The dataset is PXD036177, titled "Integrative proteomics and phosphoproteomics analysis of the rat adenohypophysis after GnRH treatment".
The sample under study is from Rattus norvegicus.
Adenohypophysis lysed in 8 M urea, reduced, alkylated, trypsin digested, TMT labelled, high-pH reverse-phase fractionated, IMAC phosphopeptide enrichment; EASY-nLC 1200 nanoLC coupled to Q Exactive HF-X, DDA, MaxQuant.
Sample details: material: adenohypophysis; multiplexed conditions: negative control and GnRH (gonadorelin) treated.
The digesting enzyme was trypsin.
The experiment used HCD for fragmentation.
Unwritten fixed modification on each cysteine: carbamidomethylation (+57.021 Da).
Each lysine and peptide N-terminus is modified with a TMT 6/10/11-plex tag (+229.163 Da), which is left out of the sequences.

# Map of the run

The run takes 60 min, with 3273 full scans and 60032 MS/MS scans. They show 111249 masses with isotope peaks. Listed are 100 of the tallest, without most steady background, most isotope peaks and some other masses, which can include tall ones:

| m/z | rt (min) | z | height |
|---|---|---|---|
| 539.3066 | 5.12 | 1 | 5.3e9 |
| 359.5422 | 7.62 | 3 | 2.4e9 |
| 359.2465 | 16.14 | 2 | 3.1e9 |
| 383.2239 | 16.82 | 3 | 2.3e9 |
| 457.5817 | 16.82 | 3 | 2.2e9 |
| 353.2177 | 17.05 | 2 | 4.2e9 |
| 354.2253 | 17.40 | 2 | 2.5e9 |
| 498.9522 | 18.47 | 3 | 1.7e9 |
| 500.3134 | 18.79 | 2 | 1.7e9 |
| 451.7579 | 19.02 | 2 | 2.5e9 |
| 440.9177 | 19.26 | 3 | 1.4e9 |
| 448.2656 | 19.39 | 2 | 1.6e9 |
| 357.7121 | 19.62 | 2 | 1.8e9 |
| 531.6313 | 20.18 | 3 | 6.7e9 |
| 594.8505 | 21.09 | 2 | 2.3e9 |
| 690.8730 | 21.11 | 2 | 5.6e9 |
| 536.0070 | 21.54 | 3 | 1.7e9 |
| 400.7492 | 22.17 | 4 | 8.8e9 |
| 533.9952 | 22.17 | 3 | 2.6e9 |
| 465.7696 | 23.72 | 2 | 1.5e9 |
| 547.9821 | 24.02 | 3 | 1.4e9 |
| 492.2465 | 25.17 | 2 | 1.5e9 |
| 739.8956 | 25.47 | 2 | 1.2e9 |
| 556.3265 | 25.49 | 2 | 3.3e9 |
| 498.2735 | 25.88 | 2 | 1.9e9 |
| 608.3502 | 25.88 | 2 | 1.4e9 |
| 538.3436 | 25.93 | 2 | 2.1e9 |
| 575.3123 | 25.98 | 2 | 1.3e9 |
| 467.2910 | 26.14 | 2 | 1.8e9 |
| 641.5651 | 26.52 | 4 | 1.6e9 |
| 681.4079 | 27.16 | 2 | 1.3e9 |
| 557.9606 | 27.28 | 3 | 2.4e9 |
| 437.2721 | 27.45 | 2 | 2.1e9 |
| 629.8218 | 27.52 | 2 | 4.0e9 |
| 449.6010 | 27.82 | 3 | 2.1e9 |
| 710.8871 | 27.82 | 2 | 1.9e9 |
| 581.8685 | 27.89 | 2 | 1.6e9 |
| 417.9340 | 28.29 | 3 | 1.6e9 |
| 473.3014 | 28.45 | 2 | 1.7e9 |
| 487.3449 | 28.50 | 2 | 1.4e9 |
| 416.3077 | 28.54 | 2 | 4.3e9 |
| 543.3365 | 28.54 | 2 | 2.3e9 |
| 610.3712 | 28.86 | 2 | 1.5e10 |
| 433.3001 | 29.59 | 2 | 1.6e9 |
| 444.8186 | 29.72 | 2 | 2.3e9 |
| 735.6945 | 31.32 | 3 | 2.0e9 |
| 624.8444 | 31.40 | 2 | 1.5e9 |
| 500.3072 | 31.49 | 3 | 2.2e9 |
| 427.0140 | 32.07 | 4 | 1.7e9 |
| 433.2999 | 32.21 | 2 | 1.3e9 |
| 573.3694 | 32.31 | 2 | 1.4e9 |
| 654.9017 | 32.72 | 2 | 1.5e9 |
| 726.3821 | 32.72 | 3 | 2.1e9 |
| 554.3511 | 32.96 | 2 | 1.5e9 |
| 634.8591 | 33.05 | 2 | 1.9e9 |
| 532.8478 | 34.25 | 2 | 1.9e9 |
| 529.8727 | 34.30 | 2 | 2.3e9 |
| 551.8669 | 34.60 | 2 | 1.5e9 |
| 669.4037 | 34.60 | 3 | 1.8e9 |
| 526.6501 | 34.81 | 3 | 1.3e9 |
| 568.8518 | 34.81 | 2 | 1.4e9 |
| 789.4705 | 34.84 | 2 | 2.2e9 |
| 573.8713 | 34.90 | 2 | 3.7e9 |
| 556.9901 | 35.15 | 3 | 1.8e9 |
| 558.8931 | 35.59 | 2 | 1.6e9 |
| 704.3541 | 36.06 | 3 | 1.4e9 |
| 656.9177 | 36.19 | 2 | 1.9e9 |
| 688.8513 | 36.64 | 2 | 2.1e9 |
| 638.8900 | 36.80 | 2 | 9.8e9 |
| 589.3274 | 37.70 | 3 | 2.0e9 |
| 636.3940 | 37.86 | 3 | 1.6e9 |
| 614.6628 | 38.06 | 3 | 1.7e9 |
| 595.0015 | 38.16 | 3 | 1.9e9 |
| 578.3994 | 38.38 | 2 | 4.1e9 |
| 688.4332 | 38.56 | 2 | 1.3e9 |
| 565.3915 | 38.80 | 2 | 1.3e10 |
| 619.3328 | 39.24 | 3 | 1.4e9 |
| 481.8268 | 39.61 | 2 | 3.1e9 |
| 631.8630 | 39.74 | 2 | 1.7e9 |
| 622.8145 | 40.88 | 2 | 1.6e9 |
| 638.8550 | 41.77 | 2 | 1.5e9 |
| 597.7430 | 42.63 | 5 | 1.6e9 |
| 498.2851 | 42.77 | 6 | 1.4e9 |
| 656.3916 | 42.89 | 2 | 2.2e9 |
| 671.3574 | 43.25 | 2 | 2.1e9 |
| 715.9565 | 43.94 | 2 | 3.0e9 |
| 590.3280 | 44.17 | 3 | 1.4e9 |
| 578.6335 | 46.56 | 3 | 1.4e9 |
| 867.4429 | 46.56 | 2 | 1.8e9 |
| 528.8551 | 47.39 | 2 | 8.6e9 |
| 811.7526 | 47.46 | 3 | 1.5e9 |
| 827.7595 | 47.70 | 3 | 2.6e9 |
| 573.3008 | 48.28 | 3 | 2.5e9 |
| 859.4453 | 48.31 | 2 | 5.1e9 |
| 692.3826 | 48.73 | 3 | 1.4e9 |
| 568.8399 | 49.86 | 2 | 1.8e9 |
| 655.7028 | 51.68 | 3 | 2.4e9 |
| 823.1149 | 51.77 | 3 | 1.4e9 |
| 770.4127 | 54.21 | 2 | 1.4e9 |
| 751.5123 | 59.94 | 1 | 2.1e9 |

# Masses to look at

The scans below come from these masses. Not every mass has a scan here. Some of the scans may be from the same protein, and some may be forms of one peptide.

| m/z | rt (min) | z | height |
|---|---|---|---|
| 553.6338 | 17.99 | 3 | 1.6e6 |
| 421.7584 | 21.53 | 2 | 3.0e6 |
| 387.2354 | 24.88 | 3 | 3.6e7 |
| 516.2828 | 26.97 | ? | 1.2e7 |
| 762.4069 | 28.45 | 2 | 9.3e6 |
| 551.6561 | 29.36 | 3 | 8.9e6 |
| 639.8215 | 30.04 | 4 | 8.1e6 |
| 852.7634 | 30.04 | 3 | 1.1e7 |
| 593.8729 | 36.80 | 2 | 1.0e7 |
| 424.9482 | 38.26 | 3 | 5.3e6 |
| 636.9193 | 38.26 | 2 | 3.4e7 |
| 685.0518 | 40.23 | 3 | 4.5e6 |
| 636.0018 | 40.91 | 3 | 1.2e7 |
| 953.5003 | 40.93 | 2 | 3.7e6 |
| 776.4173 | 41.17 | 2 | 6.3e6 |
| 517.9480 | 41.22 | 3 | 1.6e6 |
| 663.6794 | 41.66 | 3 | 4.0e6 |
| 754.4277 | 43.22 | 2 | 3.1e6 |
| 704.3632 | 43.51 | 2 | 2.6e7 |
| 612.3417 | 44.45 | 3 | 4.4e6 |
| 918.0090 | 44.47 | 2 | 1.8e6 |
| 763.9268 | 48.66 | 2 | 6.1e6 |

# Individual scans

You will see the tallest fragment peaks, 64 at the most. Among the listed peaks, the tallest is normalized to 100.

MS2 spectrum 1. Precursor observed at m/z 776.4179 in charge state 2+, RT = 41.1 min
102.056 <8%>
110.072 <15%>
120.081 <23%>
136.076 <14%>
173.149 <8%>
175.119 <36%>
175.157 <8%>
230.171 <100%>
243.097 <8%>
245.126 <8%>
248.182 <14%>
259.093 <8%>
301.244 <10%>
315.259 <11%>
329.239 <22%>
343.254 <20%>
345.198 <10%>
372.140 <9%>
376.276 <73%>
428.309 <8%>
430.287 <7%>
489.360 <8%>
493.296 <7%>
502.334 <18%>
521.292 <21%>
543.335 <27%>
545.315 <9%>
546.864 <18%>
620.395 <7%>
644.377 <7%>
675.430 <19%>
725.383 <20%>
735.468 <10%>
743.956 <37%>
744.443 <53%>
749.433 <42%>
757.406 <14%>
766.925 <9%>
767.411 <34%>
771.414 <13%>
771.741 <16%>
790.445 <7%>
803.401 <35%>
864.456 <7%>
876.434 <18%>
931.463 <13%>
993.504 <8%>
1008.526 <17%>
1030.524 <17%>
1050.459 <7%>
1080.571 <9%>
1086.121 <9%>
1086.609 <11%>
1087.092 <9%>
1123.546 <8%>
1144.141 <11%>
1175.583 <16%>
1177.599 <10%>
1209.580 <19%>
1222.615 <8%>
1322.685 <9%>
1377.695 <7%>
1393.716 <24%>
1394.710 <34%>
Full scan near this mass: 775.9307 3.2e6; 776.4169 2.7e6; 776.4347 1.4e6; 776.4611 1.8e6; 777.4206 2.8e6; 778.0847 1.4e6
Fragment annotation:
102.056	immonium E
120.081	immonium F
175.119	y1
230.171	whole tag
245.126	y2-17
315.259	a1
343.254	b1
430.287	b2
749.433	y7
767.411	p-18(2+)
803.401	b5
864.456	y8
931.463	b7
993.504	y9
1030.524	b8
1177.599	b9
1209.580	y11
Sequence: LSEEDAGVFISR
Match probability: 99%
Protein: Nitric oxide synthase 1 (Nos1, P29476)
Probable second peptide in the scan: VVDSMDALDK [z=2] - y1 376.276, b2 428.309, b3 543.335, y4 675.430, b6 876.434, y7 1008.526, y8 1123.546, b9 1175.583, y9 1222.615

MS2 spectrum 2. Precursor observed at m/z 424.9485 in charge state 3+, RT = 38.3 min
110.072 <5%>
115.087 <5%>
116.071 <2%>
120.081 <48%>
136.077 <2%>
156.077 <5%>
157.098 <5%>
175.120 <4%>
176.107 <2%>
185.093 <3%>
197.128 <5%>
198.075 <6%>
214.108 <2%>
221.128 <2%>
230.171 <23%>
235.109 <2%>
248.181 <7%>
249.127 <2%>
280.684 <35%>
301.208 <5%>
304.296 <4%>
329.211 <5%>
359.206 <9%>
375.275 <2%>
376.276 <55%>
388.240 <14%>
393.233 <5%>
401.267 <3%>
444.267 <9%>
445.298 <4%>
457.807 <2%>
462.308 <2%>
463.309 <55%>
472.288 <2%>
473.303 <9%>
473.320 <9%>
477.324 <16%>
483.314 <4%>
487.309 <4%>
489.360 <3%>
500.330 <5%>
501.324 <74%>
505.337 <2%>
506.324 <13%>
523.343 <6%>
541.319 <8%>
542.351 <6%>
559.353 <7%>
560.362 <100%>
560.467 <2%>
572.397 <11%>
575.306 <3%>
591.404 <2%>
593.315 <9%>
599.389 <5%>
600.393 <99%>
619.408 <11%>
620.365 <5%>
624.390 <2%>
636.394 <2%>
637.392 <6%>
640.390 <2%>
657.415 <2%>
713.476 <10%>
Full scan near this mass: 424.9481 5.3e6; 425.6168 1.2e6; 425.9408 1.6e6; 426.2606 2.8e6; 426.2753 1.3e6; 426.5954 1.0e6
Fragment annotation:
157.098	internal PS-28
185.093	internal PS
230.171	whole tag
280.684	y3(2+)
301.208	b1
376.276	y1
388.240	b2
445.298	y2-18
463.309	y2
483.314	b3-18
501.324	b3
542.351	y3-18
560.362	y3
572.397	a4
600.393	b4
713.476	b5
Sequence: ASLVIPSK
Match probability: 99%
Protein: Inter-alpha-trypsin inhibitor heavy chain 5 (Itih5, M0RAR2)

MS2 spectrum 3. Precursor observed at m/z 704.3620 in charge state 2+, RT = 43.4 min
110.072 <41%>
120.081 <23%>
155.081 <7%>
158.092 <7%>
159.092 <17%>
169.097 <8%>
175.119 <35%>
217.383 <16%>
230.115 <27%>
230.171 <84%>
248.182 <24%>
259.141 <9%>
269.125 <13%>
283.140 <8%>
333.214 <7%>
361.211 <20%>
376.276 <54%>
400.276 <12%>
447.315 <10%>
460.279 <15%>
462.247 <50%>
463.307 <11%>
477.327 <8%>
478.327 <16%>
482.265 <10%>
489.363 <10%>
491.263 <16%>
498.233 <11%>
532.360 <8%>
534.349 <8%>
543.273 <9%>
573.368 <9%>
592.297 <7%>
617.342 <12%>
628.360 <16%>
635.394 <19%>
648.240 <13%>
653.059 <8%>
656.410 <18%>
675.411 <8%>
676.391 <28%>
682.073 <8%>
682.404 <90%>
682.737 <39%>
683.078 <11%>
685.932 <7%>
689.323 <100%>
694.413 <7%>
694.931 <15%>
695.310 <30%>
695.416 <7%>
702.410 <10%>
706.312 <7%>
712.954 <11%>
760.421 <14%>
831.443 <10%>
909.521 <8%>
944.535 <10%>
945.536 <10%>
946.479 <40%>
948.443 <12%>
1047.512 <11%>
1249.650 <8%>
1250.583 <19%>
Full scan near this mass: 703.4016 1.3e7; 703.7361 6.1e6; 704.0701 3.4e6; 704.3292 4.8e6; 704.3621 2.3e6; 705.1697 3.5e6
Fragment annotation:
158.092	y1-17
159.092	immonium W
175.119	y1
230.171	whole tag
259.141	y2-17
333.214	a1
361.211	b1
460.279	b2
462.247	y3
573.368	b3
702.410	b4
706.312	y5
831.443	b5
946.479	b6
948.443	y7
1047.512	y8
Sequence: MVLEEDWTR
Match probability: 99%
Protein: GDP-fucose protein O-fucosyltransferase 2 (Pofut2, D3ZUN5)

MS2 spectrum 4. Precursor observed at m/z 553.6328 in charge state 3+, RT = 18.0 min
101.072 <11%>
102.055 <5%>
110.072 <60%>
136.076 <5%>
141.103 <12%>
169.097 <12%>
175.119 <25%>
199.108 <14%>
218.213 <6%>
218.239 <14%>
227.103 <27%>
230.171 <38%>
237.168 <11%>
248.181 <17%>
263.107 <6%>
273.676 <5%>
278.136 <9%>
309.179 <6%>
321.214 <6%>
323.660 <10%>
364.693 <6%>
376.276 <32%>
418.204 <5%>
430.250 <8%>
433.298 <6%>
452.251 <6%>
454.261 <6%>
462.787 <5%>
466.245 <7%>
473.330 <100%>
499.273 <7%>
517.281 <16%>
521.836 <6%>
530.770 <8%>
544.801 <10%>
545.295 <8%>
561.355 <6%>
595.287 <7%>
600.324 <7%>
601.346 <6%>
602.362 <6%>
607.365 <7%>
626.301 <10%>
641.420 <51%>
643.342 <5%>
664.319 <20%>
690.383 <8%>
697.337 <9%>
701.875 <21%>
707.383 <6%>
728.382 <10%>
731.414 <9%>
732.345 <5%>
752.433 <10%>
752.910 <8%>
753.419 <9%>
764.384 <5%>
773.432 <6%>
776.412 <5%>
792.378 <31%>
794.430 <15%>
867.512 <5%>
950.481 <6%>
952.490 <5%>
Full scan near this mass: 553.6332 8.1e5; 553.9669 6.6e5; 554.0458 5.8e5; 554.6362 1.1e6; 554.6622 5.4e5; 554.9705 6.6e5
Fragment annotation:
101.072	immonium Q
102.055	immonium E
230.171	whole tag
237.168	y2(2+)
321.214	y4(2+)
376.276	y1
430.250	b2
473.330	y2
499.273	b3-18
517.281	b3
600.324	b4-64
641.420	y4
664.319	b4
728.382	b5-64
764.384	a5
792.378	b5
867.512	y6
Sequence: EASM[Oxidation]QPEPAPK
Match probability: 99%
Protein: Inter-alpha-trypsin inhibitor heavy chain 5 (Itih5, M0RAR2)

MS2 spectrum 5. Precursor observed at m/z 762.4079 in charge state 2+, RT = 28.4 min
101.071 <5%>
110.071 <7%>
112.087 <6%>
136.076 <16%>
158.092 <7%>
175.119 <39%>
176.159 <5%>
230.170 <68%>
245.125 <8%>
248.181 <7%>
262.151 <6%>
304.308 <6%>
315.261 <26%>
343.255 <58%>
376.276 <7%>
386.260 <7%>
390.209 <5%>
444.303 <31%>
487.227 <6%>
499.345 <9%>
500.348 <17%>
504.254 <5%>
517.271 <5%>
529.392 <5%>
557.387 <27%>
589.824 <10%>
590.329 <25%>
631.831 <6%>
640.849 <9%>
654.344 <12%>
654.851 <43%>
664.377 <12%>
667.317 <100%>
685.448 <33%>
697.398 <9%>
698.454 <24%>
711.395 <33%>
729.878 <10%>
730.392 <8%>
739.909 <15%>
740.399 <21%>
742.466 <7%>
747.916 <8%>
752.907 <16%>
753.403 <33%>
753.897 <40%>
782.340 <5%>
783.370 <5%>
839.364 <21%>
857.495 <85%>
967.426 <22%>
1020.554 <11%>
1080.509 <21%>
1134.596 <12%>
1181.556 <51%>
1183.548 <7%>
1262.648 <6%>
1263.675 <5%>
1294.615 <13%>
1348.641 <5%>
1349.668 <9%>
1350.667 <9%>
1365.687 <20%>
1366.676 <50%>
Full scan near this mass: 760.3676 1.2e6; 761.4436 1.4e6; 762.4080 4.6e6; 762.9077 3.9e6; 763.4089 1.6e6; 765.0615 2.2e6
Fragment annotation:
101.071	immonium Q
112.087	immonium R-17
136.076	immonium Y
158.092	y1-17
175.119	y1
230.170	whole tag
245.125	y2-17
262.151	y2
315.261	a1
343.255	b1
390.209	y3
444.303	b2
487.227	y4-17
504.254	y4
529.392	a3
557.387	b3
667.317	y5
685.448	b4
742.466	b5
753.403	p-18(2+)
753.897	p-17(2+)
782.340	y6
839.364	y7
857.495	b6
967.426	y8
1020.554	b7
1080.509	y9
1134.596	b8
1181.556	y10
1262.648	b9
Sequence: LTLQGDYNQSR
Match probability: 99%
Protein: Mitotic arrest deficient 1 like 1 (Mad1l1, A0A8I6A596)

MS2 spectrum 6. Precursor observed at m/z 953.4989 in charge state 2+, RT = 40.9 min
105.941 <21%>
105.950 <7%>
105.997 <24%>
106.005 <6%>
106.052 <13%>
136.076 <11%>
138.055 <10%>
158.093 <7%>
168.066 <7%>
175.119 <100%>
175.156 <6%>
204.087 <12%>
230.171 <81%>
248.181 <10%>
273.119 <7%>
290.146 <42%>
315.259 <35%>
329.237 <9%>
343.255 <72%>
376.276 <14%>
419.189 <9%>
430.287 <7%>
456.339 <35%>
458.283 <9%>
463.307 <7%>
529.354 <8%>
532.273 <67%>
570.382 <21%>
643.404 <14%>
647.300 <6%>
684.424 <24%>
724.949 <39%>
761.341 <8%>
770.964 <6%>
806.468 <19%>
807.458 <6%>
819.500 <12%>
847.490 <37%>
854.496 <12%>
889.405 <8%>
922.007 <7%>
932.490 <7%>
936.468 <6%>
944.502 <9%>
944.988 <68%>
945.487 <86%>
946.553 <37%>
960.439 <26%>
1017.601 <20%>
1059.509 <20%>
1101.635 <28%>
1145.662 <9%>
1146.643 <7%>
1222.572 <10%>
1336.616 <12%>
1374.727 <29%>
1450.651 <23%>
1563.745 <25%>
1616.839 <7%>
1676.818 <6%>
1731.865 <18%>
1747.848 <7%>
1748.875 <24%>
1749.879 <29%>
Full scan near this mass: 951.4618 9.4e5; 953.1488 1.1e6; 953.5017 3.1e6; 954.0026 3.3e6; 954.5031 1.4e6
Fragment annotation:
136.076	immonium Y
158.093	y1-17
175.119	y1
230.171	whole tag
273.119	y2-17
290.146	y2
315.259	a1
343.255	b1
419.189	y3
456.339	b2
532.273	y4
570.382	b3
647.300	y5
684.424	b4
761.341	y6
847.490	b5
889.405	y7
944.502	p-18(2+)
944.988	p-17(2+)
945.487	p-17(2+) isotope
946.553	b6
960.439	y8
1017.601	b7
1059.509	y9
1145.662	b8
1222.572	y10
1336.616	y11
1374.727	b10
1450.651	y12
1563.745	y13
1616.839	b12
1731.865	b13
Sequence: LLNNYVAQNDIEDR
Match probability: 99%
Protein: Inter-alpha-trypsin inhibitor heavy chain 5 (Itih5, M0RAR2)

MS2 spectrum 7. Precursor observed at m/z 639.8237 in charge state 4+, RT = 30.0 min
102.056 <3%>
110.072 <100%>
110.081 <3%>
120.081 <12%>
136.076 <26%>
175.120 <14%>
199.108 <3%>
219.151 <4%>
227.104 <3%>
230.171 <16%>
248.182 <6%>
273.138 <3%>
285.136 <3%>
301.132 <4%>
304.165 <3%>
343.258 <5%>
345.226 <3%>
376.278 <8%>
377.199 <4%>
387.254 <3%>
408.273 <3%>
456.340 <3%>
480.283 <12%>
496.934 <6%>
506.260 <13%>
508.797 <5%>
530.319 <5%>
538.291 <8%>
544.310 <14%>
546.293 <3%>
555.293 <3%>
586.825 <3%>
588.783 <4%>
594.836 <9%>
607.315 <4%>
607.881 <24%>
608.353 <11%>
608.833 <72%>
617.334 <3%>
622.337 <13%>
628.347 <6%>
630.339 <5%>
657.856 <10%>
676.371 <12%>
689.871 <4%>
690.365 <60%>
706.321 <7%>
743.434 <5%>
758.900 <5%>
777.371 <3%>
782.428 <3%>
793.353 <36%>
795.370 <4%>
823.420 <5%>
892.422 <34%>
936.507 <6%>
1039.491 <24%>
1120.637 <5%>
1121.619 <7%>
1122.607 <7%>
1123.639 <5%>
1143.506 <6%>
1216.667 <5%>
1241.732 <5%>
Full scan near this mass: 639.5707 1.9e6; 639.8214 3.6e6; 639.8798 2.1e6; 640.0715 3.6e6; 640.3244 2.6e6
Fragment annotation:
102.056	immonium E
110.072	immonium H
120.081	immonium F
136.076	immonium Y
175.120	y1
230.171	whole tag
273.138	internal YH-28
285.136	internal HF
301.132	internal YH
377.199	y3
387.254	b3(2+)
480.283	b5(2+)
506.260	b10(3+)
508.797	b6(2+)
544.310	b7(2+)
555.293	b11(3+)
588.783	y10(2+)
608.833	b8(2+)
690.365	b9(2+)
706.321	y6
758.900	b10(2+)
793.353	y7
823.420	b11-18(2+)
892.422	y8
1039.491	y9
1216.667	b8
Sequence: KGEADGAEYHFVSAEEMAR with an M+1 precursor
Match probability: 90%

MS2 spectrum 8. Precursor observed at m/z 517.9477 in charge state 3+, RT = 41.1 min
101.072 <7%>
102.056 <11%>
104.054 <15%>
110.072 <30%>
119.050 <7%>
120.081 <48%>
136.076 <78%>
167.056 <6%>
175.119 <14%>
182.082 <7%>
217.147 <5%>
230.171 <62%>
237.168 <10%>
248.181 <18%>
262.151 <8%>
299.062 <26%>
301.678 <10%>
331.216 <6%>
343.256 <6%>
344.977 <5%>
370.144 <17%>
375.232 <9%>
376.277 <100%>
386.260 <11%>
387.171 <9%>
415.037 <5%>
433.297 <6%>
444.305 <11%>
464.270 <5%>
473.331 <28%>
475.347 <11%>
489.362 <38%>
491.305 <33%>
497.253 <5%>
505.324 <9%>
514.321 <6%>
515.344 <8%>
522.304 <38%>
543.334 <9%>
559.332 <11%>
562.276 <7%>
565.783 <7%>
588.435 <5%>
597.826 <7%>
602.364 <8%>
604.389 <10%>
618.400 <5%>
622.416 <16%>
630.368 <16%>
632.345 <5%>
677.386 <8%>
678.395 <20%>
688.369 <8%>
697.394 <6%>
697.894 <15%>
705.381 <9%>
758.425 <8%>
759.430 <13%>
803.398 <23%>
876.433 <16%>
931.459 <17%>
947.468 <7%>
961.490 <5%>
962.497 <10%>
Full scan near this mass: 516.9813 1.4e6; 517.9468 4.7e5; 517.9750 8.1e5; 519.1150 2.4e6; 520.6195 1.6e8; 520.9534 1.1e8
Same neutral mass as scan 1, in a different charge state and at about the same time. Shared peaks include that scan's b1, b5, b7 and y1.
Fragment annotation:
102.056	immonium E
120.081	immonium F
175.119	y1
230.171	whole tag
262.151	y2
343.256	b1
375.232	y3
497.253	y9(2+)
522.304	y4
559.332	b3
678.395	y6
688.369	b4
803.398	b5
931.459	b7
Sequence: LSEEDAGVFISR
Match probability: 99%
Protein: Nitric oxide synthase 1 (Nos1, P29476)
Probable second peptide in the scan: VVDSMDALDK [z=3] - y1 376.277, y2 491.305, b3 543.334, y3 604.389, b4 630.368, b6 876.433, b7 947.468

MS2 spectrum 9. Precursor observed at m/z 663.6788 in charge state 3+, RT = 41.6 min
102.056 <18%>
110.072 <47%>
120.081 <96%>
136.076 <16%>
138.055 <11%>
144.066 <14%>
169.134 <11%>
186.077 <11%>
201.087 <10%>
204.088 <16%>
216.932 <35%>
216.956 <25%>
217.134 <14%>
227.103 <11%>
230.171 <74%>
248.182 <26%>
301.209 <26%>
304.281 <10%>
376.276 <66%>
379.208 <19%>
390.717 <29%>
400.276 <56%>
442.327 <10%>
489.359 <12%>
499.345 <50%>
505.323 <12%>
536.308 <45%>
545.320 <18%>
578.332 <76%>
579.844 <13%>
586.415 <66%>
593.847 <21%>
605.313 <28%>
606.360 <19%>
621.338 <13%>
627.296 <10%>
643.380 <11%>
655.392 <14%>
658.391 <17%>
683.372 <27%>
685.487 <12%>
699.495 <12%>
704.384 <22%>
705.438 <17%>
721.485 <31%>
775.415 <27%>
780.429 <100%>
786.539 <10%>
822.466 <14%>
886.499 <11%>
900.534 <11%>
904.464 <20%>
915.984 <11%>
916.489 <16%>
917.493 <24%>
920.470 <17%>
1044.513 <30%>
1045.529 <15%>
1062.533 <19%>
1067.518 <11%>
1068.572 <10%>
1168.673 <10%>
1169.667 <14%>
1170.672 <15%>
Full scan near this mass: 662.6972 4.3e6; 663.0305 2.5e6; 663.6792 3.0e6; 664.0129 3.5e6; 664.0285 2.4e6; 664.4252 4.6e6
Fragment annotation:
102.056	immonium E
120.081	immonium F
230.171	whole tag
301.209	b1
376.276	y1
390.717	y4(2+)
536.308	y2
683.372	y3
704.384	b5
775.415	b6
780.429	y4
904.464	b7
1044.513	b9-18
1062.533	b9
Sequence: AQTSSAEASFPFCK
Match probability: 99%
Protein: Mitotic arrest deficient 1 like 1 (Mad1l1, A0A8I6A596)

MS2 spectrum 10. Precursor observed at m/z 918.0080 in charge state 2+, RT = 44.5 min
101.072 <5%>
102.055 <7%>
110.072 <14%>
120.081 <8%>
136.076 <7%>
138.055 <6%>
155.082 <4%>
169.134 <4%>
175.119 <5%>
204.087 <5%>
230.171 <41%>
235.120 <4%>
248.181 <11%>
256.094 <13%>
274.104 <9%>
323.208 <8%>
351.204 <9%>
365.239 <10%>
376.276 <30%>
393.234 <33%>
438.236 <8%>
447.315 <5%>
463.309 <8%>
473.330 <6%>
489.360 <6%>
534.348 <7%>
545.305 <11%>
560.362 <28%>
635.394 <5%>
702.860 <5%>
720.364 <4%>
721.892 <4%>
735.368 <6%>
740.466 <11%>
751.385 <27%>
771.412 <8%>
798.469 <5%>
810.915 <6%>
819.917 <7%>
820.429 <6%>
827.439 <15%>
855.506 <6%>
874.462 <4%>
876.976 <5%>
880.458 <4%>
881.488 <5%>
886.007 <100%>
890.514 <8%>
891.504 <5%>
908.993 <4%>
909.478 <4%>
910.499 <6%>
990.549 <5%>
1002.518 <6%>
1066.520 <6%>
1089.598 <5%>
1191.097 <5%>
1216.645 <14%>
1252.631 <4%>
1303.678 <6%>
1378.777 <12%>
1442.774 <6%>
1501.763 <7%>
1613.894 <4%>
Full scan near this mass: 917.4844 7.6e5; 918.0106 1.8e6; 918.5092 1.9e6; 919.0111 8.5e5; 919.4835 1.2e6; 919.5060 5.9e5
Fragment annotation:
136.076	immonium Y
230.171	whole tag
365.239	a1
376.276	y1
393.234	b1
463.309	y2
534.348	y3
635.394	y4
721.892	y11(2+)
798.469	y5
881.488	y6-64
886.007	p-64(2+)
890.514	b6
908.993	p-18(2+)
1378.777	y11-64
1442.774	y11
Sequence: YPLSSLM[Oxidation]YTASK
Match probability: 99%
Protein: Family with sequence similarity 169, member A (Fam169a, A0A8I6G2A6)

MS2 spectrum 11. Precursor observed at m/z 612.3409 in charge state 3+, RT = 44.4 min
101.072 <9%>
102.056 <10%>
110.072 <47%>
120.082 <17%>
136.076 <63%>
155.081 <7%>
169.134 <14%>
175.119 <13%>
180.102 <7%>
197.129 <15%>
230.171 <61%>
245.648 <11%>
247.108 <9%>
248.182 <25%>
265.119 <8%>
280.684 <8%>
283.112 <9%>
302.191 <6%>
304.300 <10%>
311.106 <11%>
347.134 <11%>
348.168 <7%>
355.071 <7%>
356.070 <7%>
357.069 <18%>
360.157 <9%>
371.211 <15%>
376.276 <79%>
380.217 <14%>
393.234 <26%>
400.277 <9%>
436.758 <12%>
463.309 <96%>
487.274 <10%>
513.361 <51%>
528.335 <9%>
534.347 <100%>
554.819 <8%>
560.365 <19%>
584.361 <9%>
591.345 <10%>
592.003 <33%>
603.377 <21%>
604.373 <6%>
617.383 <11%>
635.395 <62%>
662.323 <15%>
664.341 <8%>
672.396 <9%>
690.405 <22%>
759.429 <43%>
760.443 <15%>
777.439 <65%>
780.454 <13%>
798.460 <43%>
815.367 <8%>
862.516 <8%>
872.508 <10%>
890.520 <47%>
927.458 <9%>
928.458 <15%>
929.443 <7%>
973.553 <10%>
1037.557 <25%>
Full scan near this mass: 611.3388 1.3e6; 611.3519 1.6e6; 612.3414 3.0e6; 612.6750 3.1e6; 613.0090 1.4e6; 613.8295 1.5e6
The same neutral mass as scan 10, at another charge and at about the same time. Recurring here: scan 10's b1, b6, y1, y2, y3, y4 and y5.
Fragment annotation:
136.076	immonium Y
230.171	whole tag
247.108	internal YT-18
265.119	internal YT
283.112	internal M[Oxidation]Y-28
311.106	internal M[Oxidation]Y
376.276	y1
393.234	b1
463.309	y2
534.347	y3
603.377	b3
617.383	y4-18
635.395	y4
672.396	b4-18
690.405	b4
759.429	b5-18
777.439	b5
780.454	y5-18
798.460	y5
872.508	b6-18
890.520	b6
973.553	b7-64
1037.557	b7
Sequence: YPLSSLM[Oxidation]YTASK
Match probability: 99%
Protein: Family with sequence similarity 169, member A (Fam169a, A0A8I6G2A6)

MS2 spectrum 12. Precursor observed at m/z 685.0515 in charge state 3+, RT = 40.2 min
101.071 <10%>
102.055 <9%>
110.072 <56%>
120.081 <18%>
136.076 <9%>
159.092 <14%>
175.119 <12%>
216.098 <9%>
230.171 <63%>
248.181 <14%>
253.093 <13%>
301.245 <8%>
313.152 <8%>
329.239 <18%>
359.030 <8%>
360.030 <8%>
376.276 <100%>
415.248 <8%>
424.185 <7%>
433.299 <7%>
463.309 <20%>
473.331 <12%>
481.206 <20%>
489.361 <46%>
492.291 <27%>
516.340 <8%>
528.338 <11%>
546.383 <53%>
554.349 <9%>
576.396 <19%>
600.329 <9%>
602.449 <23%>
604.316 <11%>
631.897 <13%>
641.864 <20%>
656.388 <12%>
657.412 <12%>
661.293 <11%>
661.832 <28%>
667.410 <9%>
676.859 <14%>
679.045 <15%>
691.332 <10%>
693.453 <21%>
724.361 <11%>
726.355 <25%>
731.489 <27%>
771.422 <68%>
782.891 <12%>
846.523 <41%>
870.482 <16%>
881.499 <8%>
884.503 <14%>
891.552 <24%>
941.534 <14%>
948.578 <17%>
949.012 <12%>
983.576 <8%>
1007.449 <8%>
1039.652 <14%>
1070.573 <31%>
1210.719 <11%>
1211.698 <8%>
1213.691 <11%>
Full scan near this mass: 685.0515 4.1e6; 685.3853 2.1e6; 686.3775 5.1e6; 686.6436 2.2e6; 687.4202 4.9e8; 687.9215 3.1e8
Fragment annotation:
101.071	immonium Q
102.055	immonium E
110.072	immonium H
230.171	whole tag
253.093	internal HD
376.276	y1
415.248	b2
489.361	y2
492.291	y6(2+)
528.338	b3
602.449	y3
604.316	b9(2+)
641.864	y9(2+)
656.388	b4
661.832	b10(2+)
679.045	p-18(3+)
726.355	b11(2+)
731.489	y4
771.422	b5
782.891	b12(2+)
846.523	y5
884.503	b6
941.534	b7
983.576	y6
1070.573	b8
Sequence: ANLQDIGEHDELLK
Match probability: 99%
Protein: Nitric oxide synthase 1 (Nos1, P29476)

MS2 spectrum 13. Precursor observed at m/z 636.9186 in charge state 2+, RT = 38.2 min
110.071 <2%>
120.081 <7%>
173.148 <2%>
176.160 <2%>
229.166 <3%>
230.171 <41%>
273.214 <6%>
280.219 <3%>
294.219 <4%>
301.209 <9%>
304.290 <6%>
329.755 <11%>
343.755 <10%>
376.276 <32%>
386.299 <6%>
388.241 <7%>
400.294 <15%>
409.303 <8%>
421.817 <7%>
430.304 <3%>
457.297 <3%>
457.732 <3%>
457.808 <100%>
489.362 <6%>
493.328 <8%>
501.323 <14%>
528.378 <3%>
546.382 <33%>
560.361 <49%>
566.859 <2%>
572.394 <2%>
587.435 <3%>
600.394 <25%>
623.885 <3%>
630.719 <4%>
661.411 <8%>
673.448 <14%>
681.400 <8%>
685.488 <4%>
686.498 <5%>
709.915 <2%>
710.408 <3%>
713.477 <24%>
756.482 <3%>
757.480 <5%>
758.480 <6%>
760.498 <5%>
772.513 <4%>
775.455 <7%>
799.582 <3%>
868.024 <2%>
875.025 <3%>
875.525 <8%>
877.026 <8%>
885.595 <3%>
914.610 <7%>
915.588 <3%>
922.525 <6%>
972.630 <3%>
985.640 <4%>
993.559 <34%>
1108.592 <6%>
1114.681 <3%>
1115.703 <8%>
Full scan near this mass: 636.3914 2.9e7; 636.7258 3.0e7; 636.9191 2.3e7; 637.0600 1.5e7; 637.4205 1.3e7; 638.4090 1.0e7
The same neutral mass as scan 2, in a different charge state and at about the same time. The peaks in common include scan 2's b1, b2, b3, b4, b5, y1 and y3.
Fragment annotation:
230.171	whole tag
273.214	a1
301.209	b1
376.276	y1
388.241	b2
501.323	b3
560.361	y3
572.394	a4
600.394	b4
673.448	y4
713.477	b5
772.513	y5
885.595	y6
972.630	y7
Sequence: ASLVIPSK
Match probability: 99%
Protein: Inter-alpha-trypsin inhibitor heavy chain 5 (Itih5, M0RAR2)
Probable second peptide in the scan: KVINAFDDGLK [z=3] - y2 489.362, y3 546.382, y4 661.411, b2 686.498, b3 799.582, y8 1108.592

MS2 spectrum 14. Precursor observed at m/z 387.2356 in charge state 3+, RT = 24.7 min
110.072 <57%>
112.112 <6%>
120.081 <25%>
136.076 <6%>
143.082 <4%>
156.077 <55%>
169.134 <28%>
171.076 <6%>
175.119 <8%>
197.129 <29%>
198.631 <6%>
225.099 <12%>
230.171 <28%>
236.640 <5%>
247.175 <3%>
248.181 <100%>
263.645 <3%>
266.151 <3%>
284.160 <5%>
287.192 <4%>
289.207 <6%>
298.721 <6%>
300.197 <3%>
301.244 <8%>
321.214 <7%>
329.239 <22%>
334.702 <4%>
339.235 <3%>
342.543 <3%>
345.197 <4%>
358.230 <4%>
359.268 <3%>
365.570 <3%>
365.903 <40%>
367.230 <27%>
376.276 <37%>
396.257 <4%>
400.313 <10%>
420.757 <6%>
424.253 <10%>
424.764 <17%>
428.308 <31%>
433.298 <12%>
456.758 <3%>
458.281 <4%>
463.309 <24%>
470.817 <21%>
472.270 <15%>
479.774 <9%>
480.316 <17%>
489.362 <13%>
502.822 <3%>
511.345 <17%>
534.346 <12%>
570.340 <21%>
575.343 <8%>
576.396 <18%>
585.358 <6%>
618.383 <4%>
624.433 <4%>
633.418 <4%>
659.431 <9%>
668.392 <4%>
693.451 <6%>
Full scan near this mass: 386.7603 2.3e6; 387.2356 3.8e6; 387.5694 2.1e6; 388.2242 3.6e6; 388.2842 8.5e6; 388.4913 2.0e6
Fragment annotation:
175.119	y1
230.171	whole tag
358.230	b1
472.270	b2
575.343	y5
585.358	b3
Sequence: QNLVIMGR
Match probability: 35%
Could also be: QGGPSAGK (5%)
The fragments do not clearly separate these candidates.
Protein: Dihydrofolate reductase (Dhfr, Q920D2), if the peptide is right

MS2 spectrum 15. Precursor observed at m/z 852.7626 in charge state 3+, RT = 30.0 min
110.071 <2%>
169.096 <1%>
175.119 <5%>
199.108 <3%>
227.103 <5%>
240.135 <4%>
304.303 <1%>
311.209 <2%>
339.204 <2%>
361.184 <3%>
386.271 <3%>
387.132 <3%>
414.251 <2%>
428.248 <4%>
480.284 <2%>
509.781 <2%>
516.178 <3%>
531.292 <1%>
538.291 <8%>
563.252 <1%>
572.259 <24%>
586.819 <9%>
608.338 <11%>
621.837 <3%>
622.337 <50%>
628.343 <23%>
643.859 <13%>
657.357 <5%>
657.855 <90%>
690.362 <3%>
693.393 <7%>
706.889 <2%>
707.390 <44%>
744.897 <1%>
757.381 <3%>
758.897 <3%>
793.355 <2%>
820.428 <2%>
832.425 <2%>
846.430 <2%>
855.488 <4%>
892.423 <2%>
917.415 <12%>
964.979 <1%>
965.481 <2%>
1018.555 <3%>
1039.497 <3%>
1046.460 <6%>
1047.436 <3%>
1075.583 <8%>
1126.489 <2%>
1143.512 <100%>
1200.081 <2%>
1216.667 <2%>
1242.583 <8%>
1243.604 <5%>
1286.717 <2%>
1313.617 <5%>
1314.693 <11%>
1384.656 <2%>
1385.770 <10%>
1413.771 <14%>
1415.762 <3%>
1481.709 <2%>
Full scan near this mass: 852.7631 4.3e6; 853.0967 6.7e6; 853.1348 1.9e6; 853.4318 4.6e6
Fragment annotation:
169.096	internal PA
175.119	y1
199.108	internal PE-28
227.103	internal PE
240.135	internal PAA
339.204	internal PAAV
361.184	y3
386.271	b1
387.132	internal PEC
428.248	b6(2+)
509.781	b7(2+)
516.178	internal PECE
531.292	y5
538.291	b8(2+)
563.252	y10-18(2+)
572.259	y10(2+)
586.819	b9(2+)
622.337	b10(2+)
628.343	y6
657.855	b11(2+)
707.390	b12(2+)
757.381	y7
855.488	b6
917.415	y8
964.979	b16(2+)
965.481	b16(2+) isotope
1018.555	b7
1046.460	y9
1075.583	b8
1126.489	y10-17
1143.512	y10
1242.583	y11
1286.717	a11
1313.617	y12
1314.693	b11
1384.656	y13
1385.770	a12
1413.771	b12
1481.709	y14
Sequence: RPVSGEYGPAAVPECEPGLGER
Match probability: 99%
Protein: Family with sequence similarity 169, member A (Fam169a, A0A8I6G2A6)

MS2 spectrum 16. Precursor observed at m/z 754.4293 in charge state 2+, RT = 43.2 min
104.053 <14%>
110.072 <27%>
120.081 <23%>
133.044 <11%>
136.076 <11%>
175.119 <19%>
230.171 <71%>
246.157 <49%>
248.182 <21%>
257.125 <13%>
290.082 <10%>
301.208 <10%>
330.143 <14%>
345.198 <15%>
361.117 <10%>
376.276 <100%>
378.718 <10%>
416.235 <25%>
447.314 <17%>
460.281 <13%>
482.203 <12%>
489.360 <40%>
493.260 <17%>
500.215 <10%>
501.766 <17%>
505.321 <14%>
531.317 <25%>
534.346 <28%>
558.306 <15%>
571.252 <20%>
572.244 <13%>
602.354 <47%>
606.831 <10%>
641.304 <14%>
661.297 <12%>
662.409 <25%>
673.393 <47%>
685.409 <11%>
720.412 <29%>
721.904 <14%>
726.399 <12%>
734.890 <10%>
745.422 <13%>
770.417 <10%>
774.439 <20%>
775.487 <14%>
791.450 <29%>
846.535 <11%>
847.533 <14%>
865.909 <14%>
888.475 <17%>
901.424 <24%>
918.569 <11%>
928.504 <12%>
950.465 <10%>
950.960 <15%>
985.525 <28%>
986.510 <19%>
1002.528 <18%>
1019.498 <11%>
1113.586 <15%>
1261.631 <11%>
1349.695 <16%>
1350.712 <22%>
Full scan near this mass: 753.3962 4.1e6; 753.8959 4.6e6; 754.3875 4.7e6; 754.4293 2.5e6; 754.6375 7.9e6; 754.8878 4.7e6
Fragment annotation:
104.053	immonium M
230.171	whole tag
301.208	b1
376.276	y1
416.235	b2
489.360	y2
745.422	p-18(2+)
1019.498	b7
Sequence: ADTLEMELK
Match probability: 99%
Protein: Mitotic arrest deficient 1 like 1 (Mad1l1, A0A8I6A596)
Probable second peptide in the scan: MVAAATNNLCEAANAAVQGHASQEK [z=4] - b2 460.281, y2 505.321, b3 531.317, b4 602.354, b5 673.393, y4 720.412, b6 774.439, y5 791.450, y6 928.504, y7 985.525, b8 1002.528, y8 1113.586

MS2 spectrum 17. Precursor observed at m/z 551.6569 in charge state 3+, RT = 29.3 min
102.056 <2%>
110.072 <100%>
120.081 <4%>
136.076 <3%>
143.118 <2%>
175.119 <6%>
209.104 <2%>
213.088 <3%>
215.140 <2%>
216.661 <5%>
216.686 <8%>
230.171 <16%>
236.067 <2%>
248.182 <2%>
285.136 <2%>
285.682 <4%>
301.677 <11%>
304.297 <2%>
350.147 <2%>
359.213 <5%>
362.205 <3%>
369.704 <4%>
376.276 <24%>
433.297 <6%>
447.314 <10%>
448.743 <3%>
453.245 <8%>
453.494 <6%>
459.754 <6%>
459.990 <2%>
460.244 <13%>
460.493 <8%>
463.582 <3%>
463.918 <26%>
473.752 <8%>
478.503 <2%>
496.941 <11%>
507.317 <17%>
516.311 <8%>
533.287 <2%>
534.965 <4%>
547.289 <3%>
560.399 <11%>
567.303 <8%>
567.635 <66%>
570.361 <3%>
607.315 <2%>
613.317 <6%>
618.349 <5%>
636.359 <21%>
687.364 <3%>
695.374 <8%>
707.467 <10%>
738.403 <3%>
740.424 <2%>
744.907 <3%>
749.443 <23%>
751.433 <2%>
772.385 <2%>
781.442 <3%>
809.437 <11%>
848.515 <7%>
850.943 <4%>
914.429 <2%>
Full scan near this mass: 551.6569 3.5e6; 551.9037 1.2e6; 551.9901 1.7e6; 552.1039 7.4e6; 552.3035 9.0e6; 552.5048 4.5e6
Fragment annotation:
102.056	immonium E
110.072	immonium H
120.081	immonium F
230.171	whole tag
359.213	b1
376.276	y1
447.314	y2
473.752	b7(2+)
547.289	b8(2+)
560.399	y3
707.467	y4
738.403	b5
781.442	a6
809.437	b6
Sequence: EPPQGAHFLAK
Match probability: 99%
Protein: Dihydrofolate reductase (Dhfr, Q920D2)

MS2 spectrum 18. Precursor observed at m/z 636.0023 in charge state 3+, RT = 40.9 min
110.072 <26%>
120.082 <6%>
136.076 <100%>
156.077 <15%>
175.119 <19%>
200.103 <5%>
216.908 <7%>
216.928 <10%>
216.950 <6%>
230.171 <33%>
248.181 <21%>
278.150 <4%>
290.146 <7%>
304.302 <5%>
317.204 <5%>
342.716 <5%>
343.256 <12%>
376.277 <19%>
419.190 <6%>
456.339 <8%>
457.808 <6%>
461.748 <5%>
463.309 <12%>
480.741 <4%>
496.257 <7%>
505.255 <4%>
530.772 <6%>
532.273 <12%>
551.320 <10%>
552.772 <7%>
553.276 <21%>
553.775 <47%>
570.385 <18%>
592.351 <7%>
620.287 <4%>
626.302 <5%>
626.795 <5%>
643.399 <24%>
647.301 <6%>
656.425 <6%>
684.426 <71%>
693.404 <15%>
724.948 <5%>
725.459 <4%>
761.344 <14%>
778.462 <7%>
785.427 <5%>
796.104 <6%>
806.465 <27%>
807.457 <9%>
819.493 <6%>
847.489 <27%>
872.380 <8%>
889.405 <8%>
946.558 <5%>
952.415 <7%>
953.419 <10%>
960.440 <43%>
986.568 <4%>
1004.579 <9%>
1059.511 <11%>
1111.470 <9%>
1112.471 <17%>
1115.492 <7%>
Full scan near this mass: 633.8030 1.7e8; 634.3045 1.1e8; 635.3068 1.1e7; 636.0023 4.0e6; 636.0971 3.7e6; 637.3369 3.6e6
The same neutral mass as scan 6, at another charge and at about the same time. Recurring here: scan 6's y2, y3, y4, y5, y6, y7, y8 and y9.
Fragment annotation:
136.076	immonium Y
175.119	y1
200.103	internal AQ
230.171	whole tag
290.146	y2
343.256	b1
419.190	y3
456.339	b2
532.273	y4
570.385	b3
647.301	y5
684.426	b4
761.344	y6
819.493	a5
847.489	b5
872.380	y7-17
889.405	y7
946.558	b6
960.440	y8
1059.511	y9
Sequence: LLNNYVAQNDIEDR
Match probability: 99%
Protein: Inter-alpha-trypsin inhibitor heavy chain 5 (Itih5, M0RAR2)

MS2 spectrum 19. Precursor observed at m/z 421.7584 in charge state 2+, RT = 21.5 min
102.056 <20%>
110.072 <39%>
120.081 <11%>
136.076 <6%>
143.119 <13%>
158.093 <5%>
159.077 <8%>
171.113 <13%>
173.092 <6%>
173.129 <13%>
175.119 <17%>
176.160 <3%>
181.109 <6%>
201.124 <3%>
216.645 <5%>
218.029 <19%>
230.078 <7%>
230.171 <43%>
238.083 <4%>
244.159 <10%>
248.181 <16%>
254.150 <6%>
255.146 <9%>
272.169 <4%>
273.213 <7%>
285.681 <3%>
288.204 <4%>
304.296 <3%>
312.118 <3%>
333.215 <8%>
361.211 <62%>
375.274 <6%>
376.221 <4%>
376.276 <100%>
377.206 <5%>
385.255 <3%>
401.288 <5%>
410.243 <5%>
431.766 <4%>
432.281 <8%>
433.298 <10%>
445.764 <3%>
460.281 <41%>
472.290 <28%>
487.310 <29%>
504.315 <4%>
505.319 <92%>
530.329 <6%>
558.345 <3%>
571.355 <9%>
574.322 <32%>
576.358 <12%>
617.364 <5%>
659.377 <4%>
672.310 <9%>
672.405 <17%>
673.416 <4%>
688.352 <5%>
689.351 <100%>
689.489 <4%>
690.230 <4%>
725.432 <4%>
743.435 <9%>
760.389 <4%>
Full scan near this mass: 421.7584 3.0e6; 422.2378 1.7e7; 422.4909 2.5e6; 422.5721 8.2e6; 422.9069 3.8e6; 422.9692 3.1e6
Fragment annotation: none made
Sequence: unidentified

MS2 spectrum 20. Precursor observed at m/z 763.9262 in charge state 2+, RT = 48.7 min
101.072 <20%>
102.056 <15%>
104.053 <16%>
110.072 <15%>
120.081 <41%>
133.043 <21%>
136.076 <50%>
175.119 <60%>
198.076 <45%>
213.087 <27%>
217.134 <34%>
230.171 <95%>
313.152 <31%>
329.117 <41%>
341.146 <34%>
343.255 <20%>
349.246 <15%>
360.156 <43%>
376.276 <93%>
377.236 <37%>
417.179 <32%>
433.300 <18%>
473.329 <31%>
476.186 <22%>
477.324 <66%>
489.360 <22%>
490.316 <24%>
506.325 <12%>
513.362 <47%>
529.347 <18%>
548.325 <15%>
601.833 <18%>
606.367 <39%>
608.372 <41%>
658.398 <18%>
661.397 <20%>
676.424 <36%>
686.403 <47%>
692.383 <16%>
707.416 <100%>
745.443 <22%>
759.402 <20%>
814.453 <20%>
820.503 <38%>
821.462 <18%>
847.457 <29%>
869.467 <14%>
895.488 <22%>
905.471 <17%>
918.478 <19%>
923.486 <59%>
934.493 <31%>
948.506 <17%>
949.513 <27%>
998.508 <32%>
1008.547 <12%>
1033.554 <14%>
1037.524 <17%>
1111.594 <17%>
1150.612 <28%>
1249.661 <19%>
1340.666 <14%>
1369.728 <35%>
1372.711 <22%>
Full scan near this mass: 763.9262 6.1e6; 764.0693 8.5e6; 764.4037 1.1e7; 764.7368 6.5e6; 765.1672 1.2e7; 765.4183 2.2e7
Fragment annotation:
101.072	immonium Q
102.056	immonium E
120.081	immonium F
136.076	immonium Y
175.119	y1
230.171	whole tag
349.246	a1
377.236	b1
490.316	b2
529.347	y4
658.398	y5
869.467	b5
998.508	b6
1037.524	y8
1111.594	b7
1150.612	y9
Sequence: FLSYEELLQR
Match probability: 99%
Protein: Inter-alpha-trypsin inhibitor heavy chain 5 (Itih5, M0RAR2)

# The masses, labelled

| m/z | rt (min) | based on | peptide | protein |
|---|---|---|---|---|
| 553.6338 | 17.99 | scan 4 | EASM[Oxidation]QPEPAPK | Itih5 |
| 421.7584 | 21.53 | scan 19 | unlabelled | - |
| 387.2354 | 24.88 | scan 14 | QNLVIMGR (only a guess) | Dhfr, if the peptide is right |
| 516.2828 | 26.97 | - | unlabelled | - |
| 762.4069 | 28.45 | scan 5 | LTLQGDYNQSR | Mad1l1 |
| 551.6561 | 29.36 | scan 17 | EPPQGAHFLAK | Dhfr |
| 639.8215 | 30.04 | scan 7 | KGEADGAEYHFVSAEEMAR with an M+1 precursor | - |
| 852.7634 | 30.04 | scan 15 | RPVSGEYGPAAVPECEPGLGER | Fam169a |
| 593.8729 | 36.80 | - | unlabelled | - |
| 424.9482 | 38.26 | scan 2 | ASLVIPSK | Itih5 |
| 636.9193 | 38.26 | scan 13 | ASLVIPSK | Itih5 |
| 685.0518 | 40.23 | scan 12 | ANLQDIGEHDELLK | Nos1 |
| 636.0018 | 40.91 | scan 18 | LLNNYVAQNDIEDR | Itih5 |
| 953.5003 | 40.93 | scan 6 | LLNNYVAQNDIEDR | Itih5 |
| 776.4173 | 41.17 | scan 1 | LSEEDAGVFISR | Nos1 |
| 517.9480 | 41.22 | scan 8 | LSEEDAGVFISR | Nos1 |
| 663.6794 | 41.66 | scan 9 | AQTSSAEASFPFCK | Mad1l1 |
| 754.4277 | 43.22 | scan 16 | ADTLEMELK | Mad1l1 |
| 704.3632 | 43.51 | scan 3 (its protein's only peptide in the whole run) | MVLEEDWTR | Pofut2 (rests on one peptide) |
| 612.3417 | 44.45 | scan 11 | YPLSSLM[Oxidation]YTASK | Fam169a |
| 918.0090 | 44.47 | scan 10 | YPLSSLM[Oxidation]YTASK | Fam169a |
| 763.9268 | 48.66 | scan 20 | FLSYEELLQR | Itih5 |

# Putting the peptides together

- Scans 1, 8 and 12: 2 peptides of Nitric oxide synthase 1 (Nos1, P29476). These scans cover residues 189-202 and 1372-1383 of its 1429 residues.
- Scans 2, 4, 6, 13, 18 and 20: 4 peptides of Inter-alpha-trypsin inhibitor heavy chain 5 (Itih5, M0RAR2). These scans cover residues 187-194, 200-209, 427-440 and 698-708 of its 997 residues.
- Scans 5, 9 and 16: 3 peptides of Mitotic arrest deficient 1 like 1 (Mad1l1, A0A8I6A596). These scans cover residues 519-527, 531-544 and 578-588 of its 766 residues.
- Scans 10, 11 and 15: 2 peptides of Family with sequence similarity 169, member A (Fam169a, A0A8I6G2A6). These scans cover residues 218-229 and 278-299 of its 666 residues.